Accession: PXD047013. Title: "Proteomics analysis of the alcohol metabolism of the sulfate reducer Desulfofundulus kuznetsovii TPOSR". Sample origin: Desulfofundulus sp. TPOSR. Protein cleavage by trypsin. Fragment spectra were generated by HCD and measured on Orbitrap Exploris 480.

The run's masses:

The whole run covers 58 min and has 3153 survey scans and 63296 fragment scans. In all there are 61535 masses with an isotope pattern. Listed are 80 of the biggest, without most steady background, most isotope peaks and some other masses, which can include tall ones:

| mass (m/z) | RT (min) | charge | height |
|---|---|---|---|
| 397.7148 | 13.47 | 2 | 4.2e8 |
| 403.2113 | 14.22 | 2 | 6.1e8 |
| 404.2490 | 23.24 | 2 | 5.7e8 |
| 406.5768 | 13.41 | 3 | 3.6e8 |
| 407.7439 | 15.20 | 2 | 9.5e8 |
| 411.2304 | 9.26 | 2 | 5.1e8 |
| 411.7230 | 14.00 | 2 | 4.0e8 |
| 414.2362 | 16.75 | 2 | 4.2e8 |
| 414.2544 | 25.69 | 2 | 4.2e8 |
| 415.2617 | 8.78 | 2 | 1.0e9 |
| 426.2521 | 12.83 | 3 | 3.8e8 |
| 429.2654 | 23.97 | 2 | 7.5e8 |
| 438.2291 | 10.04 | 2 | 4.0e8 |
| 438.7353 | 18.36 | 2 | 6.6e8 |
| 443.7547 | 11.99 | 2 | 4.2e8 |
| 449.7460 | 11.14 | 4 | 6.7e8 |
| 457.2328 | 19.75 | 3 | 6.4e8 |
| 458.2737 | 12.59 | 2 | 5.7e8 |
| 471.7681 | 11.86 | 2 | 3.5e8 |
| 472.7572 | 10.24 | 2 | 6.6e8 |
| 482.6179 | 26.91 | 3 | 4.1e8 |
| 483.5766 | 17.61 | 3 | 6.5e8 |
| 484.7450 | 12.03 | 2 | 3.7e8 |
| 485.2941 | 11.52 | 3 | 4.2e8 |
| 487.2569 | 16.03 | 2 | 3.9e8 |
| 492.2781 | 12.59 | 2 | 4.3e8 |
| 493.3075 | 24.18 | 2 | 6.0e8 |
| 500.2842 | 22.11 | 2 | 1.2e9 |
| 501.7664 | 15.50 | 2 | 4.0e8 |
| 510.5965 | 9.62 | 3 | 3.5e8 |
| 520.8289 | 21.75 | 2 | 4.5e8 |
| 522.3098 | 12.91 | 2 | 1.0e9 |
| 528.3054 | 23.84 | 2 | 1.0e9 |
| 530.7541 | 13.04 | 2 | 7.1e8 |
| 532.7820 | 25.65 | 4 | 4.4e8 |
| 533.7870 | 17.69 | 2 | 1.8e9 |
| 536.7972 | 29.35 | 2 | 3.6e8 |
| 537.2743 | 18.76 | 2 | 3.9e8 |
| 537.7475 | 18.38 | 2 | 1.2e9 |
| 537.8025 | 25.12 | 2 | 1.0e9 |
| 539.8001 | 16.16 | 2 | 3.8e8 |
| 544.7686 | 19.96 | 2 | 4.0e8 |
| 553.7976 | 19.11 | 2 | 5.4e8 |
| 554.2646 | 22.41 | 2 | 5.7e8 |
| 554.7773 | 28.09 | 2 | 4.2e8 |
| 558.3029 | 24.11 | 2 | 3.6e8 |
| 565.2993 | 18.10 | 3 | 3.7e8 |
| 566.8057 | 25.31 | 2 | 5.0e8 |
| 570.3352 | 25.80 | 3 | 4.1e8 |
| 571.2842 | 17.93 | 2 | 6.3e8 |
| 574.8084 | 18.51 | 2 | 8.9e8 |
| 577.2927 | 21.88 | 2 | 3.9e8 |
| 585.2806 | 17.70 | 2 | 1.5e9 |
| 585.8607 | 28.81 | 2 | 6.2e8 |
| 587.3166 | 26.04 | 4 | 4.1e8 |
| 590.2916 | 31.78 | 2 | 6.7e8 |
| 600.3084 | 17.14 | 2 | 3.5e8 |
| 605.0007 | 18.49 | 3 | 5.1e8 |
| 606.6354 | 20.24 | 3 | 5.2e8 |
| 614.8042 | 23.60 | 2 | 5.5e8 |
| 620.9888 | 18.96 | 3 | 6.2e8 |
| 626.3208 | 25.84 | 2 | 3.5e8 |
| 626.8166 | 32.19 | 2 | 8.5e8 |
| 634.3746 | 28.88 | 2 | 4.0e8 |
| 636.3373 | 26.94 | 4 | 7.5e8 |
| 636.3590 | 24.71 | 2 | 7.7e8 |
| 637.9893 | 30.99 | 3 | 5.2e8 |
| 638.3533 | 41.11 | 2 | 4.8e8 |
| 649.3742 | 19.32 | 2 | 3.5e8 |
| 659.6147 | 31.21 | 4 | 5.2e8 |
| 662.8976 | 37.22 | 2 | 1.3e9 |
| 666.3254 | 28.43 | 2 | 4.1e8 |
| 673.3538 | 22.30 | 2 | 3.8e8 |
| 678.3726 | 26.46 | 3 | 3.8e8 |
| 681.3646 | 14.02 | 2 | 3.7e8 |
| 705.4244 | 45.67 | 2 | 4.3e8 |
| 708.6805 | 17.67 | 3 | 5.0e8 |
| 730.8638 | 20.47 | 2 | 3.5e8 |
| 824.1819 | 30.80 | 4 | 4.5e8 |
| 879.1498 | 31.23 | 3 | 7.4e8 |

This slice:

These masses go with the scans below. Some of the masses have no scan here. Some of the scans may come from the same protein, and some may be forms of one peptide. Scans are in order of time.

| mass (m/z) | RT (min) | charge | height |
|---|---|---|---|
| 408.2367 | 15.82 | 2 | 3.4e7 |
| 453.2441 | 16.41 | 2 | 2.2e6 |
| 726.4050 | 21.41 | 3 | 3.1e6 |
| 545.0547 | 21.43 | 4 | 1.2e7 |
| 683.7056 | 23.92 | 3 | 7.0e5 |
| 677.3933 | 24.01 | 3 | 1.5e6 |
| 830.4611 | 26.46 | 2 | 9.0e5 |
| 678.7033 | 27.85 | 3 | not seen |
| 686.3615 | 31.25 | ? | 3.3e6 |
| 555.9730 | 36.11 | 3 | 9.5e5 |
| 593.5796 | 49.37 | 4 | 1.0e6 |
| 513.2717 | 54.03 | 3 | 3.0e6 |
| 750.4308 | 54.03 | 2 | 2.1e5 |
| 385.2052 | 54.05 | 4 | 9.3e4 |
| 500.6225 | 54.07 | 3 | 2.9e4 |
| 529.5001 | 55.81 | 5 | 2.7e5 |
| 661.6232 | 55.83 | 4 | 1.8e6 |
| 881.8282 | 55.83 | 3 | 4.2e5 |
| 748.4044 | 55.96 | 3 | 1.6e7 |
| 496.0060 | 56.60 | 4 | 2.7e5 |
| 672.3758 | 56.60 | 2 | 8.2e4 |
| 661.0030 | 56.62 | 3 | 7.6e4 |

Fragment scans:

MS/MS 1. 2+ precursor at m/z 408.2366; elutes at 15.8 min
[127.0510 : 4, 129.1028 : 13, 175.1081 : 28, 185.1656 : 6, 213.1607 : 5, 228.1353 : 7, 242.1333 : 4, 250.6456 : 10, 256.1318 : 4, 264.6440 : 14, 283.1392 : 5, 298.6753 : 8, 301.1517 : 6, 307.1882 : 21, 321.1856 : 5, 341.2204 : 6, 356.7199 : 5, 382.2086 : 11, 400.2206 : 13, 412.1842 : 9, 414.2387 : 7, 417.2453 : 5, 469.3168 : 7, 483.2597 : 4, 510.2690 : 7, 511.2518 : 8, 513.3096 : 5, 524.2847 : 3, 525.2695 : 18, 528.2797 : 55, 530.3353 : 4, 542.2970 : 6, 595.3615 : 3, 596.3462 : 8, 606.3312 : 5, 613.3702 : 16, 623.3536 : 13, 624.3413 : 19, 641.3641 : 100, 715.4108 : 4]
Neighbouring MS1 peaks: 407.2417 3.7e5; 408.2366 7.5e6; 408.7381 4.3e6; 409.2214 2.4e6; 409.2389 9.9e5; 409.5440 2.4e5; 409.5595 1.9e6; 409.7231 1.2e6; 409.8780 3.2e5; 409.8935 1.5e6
Sequence: GDKVQLVG (high)
Assignments: 175.11 y2, 185.17 LV-CO internal, 213.16 LV internal, 228.14 VQ internal, 256.13 b5-NH3²⁺, 264.64 b5²⁺, 283.14 b3-H2O, 301.15 b3, 321.19 b6²⁺, 341.22 VQL internal, 382.21 b4-H2O, 400.22 b4, 469.32 KVQL internal, 510.27 b5-H2O, 511.25 b5-NH3, 528.28 b5, 613.37 a6, 623.35 b6-H2O, 624.34 b6-NH3, 641.36 b6

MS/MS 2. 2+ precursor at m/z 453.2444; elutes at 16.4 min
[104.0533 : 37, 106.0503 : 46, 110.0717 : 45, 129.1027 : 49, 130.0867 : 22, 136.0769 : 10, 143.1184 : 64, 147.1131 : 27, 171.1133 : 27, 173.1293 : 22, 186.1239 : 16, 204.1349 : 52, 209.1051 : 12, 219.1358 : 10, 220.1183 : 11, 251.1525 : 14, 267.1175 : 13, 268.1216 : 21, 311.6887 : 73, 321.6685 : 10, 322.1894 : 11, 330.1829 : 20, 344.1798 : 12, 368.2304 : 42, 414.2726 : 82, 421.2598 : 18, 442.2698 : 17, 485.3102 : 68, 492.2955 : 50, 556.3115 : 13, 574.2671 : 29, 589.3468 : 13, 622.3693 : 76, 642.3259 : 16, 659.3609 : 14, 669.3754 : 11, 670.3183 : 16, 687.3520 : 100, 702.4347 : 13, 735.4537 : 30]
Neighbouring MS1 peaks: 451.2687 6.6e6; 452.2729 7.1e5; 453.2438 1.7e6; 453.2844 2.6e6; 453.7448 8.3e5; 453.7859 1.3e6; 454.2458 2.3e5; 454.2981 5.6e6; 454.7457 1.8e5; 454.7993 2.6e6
Sequence: MNKAELIS (very low)
Assignments: 104.05 imm. M, 106.05 y1, 219.14 y2, 322.19 y6-NH3²⁺, 344.18 b6²⁺, 442.27 KAEL internal, 574.27 b5, 659.36 a6, 687.35 b6

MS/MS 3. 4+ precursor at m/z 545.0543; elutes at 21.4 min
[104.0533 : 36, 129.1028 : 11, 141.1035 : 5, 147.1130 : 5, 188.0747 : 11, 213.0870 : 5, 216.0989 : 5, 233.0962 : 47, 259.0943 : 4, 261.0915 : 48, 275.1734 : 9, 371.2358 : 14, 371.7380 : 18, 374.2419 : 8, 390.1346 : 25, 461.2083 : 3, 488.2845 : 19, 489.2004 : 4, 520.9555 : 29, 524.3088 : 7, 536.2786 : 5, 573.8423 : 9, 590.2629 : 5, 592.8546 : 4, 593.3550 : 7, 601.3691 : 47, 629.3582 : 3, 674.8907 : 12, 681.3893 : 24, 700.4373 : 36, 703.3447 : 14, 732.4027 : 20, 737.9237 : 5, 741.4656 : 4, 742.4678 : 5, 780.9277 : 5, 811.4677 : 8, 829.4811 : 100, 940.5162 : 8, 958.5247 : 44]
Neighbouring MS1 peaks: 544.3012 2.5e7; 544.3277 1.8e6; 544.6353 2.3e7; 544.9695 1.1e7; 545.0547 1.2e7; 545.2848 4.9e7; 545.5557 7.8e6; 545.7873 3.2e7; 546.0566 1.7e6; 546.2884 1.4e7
Sequence: M(ox)NKAELISQVAEKTELTKK (high)
Assignments: 104.05 imm. M, 129.10 y1-H2O, 147.11 y1, 524.31 y9²⁺, 573.84 y10²⁺, 590.26 b5, 629.36 y11-NH3²⁺, 681.39 y12²⁺, 703.34 b6, 737.92 y13²⁺

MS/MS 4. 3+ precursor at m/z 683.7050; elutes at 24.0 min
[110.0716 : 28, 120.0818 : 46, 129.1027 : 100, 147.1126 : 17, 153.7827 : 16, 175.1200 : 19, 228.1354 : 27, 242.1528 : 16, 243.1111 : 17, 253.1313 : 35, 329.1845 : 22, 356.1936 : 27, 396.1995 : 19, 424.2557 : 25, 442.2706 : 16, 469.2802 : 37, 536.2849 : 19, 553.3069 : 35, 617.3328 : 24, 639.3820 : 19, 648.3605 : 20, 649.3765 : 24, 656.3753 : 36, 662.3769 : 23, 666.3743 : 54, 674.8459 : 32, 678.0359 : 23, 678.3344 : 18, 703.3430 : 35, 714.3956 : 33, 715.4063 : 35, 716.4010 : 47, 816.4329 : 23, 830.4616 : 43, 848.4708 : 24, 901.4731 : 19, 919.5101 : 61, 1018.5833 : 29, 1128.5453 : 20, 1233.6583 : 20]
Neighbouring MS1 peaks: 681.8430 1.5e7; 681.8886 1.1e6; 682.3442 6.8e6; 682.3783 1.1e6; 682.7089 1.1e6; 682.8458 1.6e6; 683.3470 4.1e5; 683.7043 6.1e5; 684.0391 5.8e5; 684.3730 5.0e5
Relative to scan 3, this peptide measures about 128.09 Da lighter. Recurring here: that scan's b6 and y1. Shifted by that mass, divided by the ion's charge: scan 3's y12²⁺ to 617.33 (y11²⁺ here).
Sequence: M(ox)NKAELISQVAEKTELTK (high)
Assignments: 129.10 y1-H2O, 147.11 y1, 329.18 KAE internal, 617.33 y11²⁺, 703.34 b6, 816.43 b7, 830.46 y15²⁺, 848.47 y7, 901.47 b16²⁺, 919.51 y8, 1018.58 y9, 1233.66 y11

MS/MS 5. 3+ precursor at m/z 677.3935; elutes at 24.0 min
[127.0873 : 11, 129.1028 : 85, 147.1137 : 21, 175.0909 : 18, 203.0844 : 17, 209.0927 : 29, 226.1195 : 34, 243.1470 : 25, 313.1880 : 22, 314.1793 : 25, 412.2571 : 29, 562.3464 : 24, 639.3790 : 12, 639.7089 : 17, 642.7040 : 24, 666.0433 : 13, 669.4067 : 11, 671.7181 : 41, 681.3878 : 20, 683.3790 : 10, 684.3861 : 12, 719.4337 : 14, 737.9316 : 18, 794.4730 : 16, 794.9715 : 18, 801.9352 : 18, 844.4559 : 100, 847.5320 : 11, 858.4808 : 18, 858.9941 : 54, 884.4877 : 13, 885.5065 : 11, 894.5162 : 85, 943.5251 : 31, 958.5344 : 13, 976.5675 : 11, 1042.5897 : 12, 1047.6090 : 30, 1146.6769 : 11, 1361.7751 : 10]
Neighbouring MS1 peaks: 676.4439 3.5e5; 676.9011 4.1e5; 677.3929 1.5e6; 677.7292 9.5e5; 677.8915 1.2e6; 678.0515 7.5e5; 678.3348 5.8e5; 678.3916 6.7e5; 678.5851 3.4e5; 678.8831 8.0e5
Against scan 3, the neutral mass is about 147.03 Da lighter. Recurring here: that scan's y1, y12²⁺ and y13²⁺.
Sequence: NKAELISQVAEKTELTKK (very high)
Assignments: 129.10 y1-H2O, 147.11 y1, 226.12 b2-NH3, 243.15 b2, 639.38 y17³⁺, 639.71 y17³⁺ 13C, 671.72 prec-NH3³⁺, 681.39 y12²⁺, 719.43 y6, 737.93 y13²⁺, 794.47 y14²⁺, 794.97 y14²⁺ 13C, 847.53 y7, 858.99 y15²⁺, 884.49 b8, 885.51 y16-H2O²⁺, 894.52 y16²⁺, 976.57 y8, 1047.61 y9, 1146.68 y10, 1361.78 y12

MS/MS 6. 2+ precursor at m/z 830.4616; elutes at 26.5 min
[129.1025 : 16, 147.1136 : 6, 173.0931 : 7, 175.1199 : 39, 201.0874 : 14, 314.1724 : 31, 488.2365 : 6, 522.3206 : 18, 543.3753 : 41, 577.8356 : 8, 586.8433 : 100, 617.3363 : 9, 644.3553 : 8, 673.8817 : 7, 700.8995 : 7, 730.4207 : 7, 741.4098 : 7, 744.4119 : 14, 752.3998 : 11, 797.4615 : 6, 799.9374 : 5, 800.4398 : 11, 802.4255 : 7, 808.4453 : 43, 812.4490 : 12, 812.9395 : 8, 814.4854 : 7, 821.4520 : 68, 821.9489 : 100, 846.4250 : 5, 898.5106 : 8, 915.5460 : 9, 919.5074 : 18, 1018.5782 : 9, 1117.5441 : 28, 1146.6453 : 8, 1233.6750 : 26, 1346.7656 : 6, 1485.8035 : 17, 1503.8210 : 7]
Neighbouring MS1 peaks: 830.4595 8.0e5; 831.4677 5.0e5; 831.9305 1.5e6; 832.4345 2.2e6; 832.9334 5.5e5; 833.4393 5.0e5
Against scan 4, the neutral mass is about 389.18 Da lighter. Shared peaks include that scan's y1, y8, y9, y11 and y11²⁺.
Sequence: AELISQVAEKTELTK (high)
Assignments: 129.10 y1-H2O, 147.11 y1, 173.09 a2, 201.09 b2, 314.17 b3, 488.24 EKTE internal, 617.34 y11²⁺, 673.88 y12²⁺, 730.42 y13²⁺, 741.41 b7, 812.45 b8, 821.45 prec-H2O²⁺, 821.95 prec-NH3²⁺, 919.51 y8, 1018.58 y9, 1146.65 y10, 1233.68 y11, 1346.77 y12

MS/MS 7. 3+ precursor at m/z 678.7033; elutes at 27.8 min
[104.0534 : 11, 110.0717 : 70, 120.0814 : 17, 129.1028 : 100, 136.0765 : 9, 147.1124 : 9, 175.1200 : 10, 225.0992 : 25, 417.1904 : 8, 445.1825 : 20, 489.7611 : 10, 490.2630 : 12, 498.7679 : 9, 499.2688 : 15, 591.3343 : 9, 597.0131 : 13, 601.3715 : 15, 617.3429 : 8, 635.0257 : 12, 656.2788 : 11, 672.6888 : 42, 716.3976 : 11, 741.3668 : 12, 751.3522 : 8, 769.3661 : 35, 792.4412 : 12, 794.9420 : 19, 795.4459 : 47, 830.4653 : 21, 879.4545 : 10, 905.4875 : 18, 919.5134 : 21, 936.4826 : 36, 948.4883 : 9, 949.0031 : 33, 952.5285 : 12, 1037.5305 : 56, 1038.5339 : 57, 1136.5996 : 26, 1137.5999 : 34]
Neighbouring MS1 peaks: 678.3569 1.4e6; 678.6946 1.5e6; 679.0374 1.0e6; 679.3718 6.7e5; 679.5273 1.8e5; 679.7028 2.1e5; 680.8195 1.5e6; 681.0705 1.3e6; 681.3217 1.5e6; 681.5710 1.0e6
Compared with scan 4, this peptide measures about 15.01 Da lighter. Recurring here: scan 4's y1, y8, y11²⁺ and y15²⁺.
Sequence: MN(deam)KAELISQVAEKTELTK (moderate) / MNKAELISQVAEKTELTK via the M+1 peak (very low)
Assignments under the best match: 104.05 imm. M, 129.10 y1-H2O, 147.11 y1, 591.33 y5, 617.34 y11²⁺, 672.69 prec-H2O³⁺, 794.94 y14²⁺, 830.47 y15²⁺, 919.51 y8

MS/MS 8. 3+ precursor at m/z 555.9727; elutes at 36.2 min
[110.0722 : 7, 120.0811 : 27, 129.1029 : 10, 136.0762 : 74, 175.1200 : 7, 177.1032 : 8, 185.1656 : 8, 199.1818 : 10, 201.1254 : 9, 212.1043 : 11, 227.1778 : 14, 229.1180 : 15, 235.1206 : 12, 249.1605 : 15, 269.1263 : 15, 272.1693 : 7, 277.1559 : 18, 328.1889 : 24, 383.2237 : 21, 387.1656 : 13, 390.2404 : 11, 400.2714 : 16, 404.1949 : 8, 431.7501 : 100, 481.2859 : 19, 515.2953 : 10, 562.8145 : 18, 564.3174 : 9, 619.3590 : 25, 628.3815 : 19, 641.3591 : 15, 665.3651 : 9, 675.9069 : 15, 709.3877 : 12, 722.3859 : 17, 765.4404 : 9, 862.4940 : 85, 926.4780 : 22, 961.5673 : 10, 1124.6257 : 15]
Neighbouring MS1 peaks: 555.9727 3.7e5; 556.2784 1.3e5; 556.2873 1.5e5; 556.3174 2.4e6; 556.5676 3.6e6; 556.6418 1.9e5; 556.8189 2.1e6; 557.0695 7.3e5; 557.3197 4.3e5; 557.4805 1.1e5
Sequence: GDKVQLVGFGTFEIR (high)
Assignments: 120.08 imm. F, 175.12 y1, 564.32 y4, 641.36 b6, 665.37 y5, 722.39 y6, 926.48 y8

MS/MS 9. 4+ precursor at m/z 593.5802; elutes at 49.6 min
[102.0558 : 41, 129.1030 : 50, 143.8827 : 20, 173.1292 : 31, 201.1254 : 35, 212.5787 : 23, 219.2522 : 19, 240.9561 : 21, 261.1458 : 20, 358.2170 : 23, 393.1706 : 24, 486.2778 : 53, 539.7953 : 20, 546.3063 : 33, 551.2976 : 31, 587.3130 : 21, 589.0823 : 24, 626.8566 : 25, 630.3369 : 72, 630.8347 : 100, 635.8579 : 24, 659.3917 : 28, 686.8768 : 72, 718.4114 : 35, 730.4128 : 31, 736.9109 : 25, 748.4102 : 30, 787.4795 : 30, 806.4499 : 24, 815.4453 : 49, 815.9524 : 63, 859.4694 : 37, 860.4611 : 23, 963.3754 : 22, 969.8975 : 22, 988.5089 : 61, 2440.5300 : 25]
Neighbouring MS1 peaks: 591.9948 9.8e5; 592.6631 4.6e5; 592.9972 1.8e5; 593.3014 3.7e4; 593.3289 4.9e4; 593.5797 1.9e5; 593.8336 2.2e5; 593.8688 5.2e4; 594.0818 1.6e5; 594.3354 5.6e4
Sequence: KDAEKAVSAVLSAIEEALARGDK (high)
Assignments: 102.06 imm. E, 129.10 y1-H2O, 173.13 LS-CO internal, 201.13 LS internal, 546.31 y5, 551.30 y10²⁺, 589.08 prec-H2O⁴⁺, 626.86 b13-H2O²⁺, 630.34 y12²⁺, 630.83 y12²⁺ 13C, 635.86 b13²⁺, 659.39 y6, 686.88 y13²⁺, 730.41 y7, 748.41 y22³⁺, 806.45 y16-H2O²⁺, 815.45 y16²⁺, 815.95 y16²⁺ 13C, 859.47 y8, 988.51 y9

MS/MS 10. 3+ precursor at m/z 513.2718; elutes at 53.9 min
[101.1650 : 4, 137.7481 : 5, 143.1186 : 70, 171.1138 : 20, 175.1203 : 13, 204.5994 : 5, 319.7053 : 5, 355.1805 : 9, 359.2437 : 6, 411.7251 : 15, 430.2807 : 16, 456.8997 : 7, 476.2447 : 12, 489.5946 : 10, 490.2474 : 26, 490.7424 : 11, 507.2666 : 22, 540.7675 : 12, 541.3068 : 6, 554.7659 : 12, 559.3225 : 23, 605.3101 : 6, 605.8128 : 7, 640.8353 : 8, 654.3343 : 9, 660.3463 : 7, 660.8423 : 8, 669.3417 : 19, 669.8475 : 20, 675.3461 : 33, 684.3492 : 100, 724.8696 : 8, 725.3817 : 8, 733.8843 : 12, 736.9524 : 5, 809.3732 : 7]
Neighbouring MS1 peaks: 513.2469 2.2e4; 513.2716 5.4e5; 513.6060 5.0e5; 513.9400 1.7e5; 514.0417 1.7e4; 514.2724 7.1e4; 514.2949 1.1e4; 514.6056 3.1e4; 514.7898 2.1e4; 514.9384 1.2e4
Sequence: AVSAVLSAIEEALAR plus a calcium ion in place of two protons (+37.947 Da), site not determined (high)
Assignments: 143.12 a2, 171.11 b2, 175.12 y1, 359.24 y3, 430.28 y4, 489.59 y14³⁺, 507.27 prec-H2O³⁺, 541.31 y5-H2O, 559.32 y5, 605.31 y11²⁺, 605.81 y11²⁺ 13C, 640.84 y12²⁺, 675.35 y13-H2O²⁺, 684.35 y13²⁺, 733.88 y14²⁺

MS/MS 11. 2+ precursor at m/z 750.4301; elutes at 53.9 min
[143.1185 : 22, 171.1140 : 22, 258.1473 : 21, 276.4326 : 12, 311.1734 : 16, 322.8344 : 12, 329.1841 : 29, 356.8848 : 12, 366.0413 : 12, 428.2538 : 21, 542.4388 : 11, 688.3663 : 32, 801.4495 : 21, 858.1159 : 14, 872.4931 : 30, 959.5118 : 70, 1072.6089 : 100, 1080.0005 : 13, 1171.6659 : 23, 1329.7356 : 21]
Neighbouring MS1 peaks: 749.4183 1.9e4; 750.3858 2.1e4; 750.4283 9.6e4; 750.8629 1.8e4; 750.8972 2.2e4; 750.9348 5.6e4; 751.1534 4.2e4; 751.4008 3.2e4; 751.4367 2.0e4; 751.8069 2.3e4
Sequence: AVSAVLSAIEEALAR (very high)
Assignments: 143.12 a2, 171.11 b2, 258.15 b3, 311.17 b4-H2O, 329.18 b4, 428.25 b5, 688.37 y6, 801.45 y7, 872.49 y8, 959.51 y9, 1072.61 y10, 1171.67 y11, 1329.74 y13

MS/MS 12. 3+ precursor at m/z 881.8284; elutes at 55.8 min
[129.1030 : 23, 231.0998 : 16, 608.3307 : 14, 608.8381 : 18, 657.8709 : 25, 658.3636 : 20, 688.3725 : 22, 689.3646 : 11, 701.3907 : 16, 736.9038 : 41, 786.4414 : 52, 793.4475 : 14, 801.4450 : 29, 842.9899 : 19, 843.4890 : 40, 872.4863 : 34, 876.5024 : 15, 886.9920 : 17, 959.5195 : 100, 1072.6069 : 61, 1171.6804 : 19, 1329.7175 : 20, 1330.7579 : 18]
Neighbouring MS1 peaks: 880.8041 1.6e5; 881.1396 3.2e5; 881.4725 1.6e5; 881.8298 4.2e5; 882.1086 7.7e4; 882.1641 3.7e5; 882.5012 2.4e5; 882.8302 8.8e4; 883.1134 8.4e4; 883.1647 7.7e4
Against scan 11, this peptide measures about 1143.62 Da heavier. The peaks in common include that scan's y6, y7, y8, y9, y10, y11 and y13.
Sequence: TELTKKDAEKAVSAVLSAIEEALAR (high)
Assignments: 231.10 b2, 608.33 b11²⁺, 608.84 b11²⁺ 13C, 657.87 b12²⁺, 688.37 y6, 701.39 b13²⁺, 736.90 b14²⁺, 786.44 b15²⁺, 801.45 y7, 842.99 b16²⁺, 872.49 y8, 959.52 y9, 1072.61 y10, 1171.68 y11, 1329.72 y13

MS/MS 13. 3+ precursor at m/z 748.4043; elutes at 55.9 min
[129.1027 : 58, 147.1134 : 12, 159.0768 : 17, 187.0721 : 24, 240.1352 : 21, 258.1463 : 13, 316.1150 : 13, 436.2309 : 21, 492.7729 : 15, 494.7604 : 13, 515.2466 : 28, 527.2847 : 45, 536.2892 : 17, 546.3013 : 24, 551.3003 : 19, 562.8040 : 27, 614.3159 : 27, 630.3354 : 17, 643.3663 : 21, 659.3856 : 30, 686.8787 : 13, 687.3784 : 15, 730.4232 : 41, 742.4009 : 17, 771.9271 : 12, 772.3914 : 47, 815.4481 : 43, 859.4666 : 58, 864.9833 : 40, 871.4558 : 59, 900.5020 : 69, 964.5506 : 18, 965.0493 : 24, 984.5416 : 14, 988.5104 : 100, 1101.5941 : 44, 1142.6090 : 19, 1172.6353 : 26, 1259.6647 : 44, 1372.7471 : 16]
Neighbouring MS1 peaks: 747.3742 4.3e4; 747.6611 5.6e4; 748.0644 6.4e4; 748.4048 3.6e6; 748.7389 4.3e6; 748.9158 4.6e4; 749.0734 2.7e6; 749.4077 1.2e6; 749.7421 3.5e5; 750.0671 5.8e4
Compared with scan 9, this peptide measures about 128.10 Da lighter. Recurring here: that scan's y6, y7, y8, y9, y10²⁺, y12²⁺, y13²⁺ and y16²⁺.
Sequence: DAEKAVSAVLSAIEEALARGDK (very high)
Assignments: 129.10 y1-H2O, 147.11 y1, 159.08 a2, 187.07 b2, 240.14 EK-H2O internal, 258.15 EK internal, 316.12 b3, 436.23 b9²⁺, 492.77 b10²⁺, 494.76 y9²⁺, 515.25 b5, 527.28 b11-H2O²⁺, 536.29 b11²⁺, 546.30 y5, 551.30 y10²⁺, 562.80 b12-H2O²⁺, 614.32 b6, 630.34 y12²⁺, 643.37 y19³⁺, 659.39 y6, 686.88 y13²⁺, 687.38 y13²⁺ 13C, 730.42 y7, 742.40 prec-H2O³⁺, 771.93 y15²⁺, 772.39 b8, 815.45 y16²⁺, 859.47 y8, 864.98 y17²⁺, 871.46 b9, 900.50 y18²⁺, 964.55 y19²⁺, 965.05 y19²⁺ 13C, 984.54 b10, 988.51 y9, 1101.59 y10, 1142.61 b12, 1172.64 y11, 1259.66 y12, 1372.75 y13

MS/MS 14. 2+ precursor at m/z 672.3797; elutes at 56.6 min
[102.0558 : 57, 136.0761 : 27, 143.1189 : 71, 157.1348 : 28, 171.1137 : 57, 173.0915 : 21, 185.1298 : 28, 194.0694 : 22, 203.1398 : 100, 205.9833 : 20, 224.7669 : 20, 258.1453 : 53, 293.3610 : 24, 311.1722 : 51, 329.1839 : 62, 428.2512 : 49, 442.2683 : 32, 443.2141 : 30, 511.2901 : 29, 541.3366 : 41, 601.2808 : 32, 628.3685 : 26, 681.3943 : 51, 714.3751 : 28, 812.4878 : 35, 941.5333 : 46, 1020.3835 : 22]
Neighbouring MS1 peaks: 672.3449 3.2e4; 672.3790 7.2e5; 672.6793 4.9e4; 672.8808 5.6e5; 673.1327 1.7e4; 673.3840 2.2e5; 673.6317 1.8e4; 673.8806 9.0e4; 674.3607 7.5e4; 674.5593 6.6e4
Relative to scan 11, this peptide measures about 156.10 Da lighter. Recurring here: that scan's b2, b3, b4 and b5.
Sequence: AVSAVLSAIEEALA (very high)
Assignments: 102.06 imm. E, 143.12 a2, 171.11 b2, 185.13 y2-H2O, 203.14 y2, 258.15 b3, 311.17 b4-H2O, 329.18 b4, 428.25 b5, 443.21 AIEE internal, 541.34 b6, 628.37 b7, 681.39 b8-H2O, 812.49 b9, 941.53 b10

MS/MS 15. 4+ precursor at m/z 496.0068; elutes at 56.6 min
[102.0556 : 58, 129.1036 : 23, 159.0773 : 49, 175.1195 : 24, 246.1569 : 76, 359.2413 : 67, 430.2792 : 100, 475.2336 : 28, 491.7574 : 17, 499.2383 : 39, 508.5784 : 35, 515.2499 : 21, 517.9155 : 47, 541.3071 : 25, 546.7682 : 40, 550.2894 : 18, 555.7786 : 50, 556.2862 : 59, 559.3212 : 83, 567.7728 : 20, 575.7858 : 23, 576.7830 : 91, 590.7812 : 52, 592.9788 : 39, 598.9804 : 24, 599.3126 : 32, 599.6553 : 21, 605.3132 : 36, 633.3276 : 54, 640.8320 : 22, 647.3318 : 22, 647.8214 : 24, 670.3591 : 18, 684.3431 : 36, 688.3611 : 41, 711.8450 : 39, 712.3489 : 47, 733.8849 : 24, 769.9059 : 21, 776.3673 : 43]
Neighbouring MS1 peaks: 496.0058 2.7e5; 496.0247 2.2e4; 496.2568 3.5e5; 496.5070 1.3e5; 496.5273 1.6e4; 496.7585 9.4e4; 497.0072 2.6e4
Sequence: none found

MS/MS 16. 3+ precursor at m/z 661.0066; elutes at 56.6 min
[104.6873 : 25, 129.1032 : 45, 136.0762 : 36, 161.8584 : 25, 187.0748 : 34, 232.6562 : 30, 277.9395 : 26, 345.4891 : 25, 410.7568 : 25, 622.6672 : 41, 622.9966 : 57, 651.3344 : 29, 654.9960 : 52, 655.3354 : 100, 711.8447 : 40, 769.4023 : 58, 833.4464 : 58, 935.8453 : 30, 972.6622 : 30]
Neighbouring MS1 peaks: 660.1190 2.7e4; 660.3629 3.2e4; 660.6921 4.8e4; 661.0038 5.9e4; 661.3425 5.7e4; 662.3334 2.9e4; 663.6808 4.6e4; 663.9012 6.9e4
Sequence: unidentified

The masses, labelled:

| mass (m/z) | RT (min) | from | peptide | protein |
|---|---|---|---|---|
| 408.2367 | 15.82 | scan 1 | GDKVQLVG | DNA-binding protein HU-beta (A0A1M6DV52) |
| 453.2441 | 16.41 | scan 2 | MNKAELIS (only a guess) | DNA-binding protein HU-beta (A0A1M6DV52), if the peptide is right |
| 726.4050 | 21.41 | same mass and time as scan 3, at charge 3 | M(ox)NKAELISQVAEKTELTKK | DNA-binding protein HU-beta (A0A1M6DV52) |
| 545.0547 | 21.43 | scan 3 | M(ox)NKAELISQVAEKTELTKK | DNA-binding protein HU-beta (A0A1M6DV52) |
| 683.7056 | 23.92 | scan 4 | M(ox)NKAELISQVAEKTELTK | DNA-binding protein HU-beta (A0A1M6DV52) |
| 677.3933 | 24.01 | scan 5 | NKAELISQVAEKTELTKK | DNA-binding protein HU-beta (A0A1M6DV52) |
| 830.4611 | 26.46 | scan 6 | AELISQVAEKTELTK | DNA-binding protein HU-beta (A0A1M6DV52) |
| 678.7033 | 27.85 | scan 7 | MN(deam)KAELISQVAEKTELTK (uncertain) | DNA-binding protein HU-beta (A0A1M6DV52) |
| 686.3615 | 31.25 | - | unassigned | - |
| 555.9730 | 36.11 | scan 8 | GDKVQLVGFGTFEIR | DNA-binding protein HU-beta (A0A1M6DV52) |
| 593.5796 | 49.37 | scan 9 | KDAEKAVSAVLSAIEEALARGDK | DNA-binding protein HU-beta (A0A1M6DV52) |
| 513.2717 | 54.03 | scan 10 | AVSAVLSAIEEALAR with a calcium ion in place of two protons (+37.947 Da); the site is not settled | DNA-binding protein HU-beta (A0A1M6DV52) |
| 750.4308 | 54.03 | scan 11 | AVSAVLSAIEEALAR | DNA-binding protein HU-beta (A0A1M6DV52) |
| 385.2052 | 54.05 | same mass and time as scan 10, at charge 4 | AVSAVLSAIEEALAR with a calcium ion in place of two protons (+37.947 Da); the site is not settled | DNA-binding protein HU-beta (A0A1M6DV52) |
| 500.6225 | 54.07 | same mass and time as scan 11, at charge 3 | AVSAVLSAIEEALAR | DNA-binding protein HU-beta (A0A1M6DV52) |
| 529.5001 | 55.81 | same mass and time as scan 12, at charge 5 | TELTKKDAEKAVSAVLSAIEEALAR | DNA-binding protein HU-beta (A0A1M6DV52) |
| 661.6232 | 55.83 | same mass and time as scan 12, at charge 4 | TELTKKDAEKAVSAVLSAIEEALAR | DNA-binding protein HU-beta (A0A1M6DV52) |
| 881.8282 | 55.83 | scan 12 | TELTKKDAEKAVSAVLSAIEEALAR | DNA-binding protein HU-beta (A0A1M6DV52) |
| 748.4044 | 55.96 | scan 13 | DAEKAVSAVLSAIEEALARGDK | DNA-binding protein HU-beta (A0A1M6DV52) |
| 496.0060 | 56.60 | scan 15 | unassigned | - |
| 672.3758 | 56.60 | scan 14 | AVSAVLSAIEEALA | DNA-binding protein HU-beta (A0A1M6DV52) |
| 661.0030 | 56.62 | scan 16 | unassigned | - |

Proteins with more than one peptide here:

- Scans 1, 3, 4, 5, 6, 7, 8, 9, 10, 11, 12, 13 and 14: 11 peptides of DNA-binding protein HU-beta (SAMN02745219_01013, A0A1M6DV52, Desulfofundulus thermosubterraneus). These scans cover residues 1-53 of its 92 residues. Scan 2 may belong here too.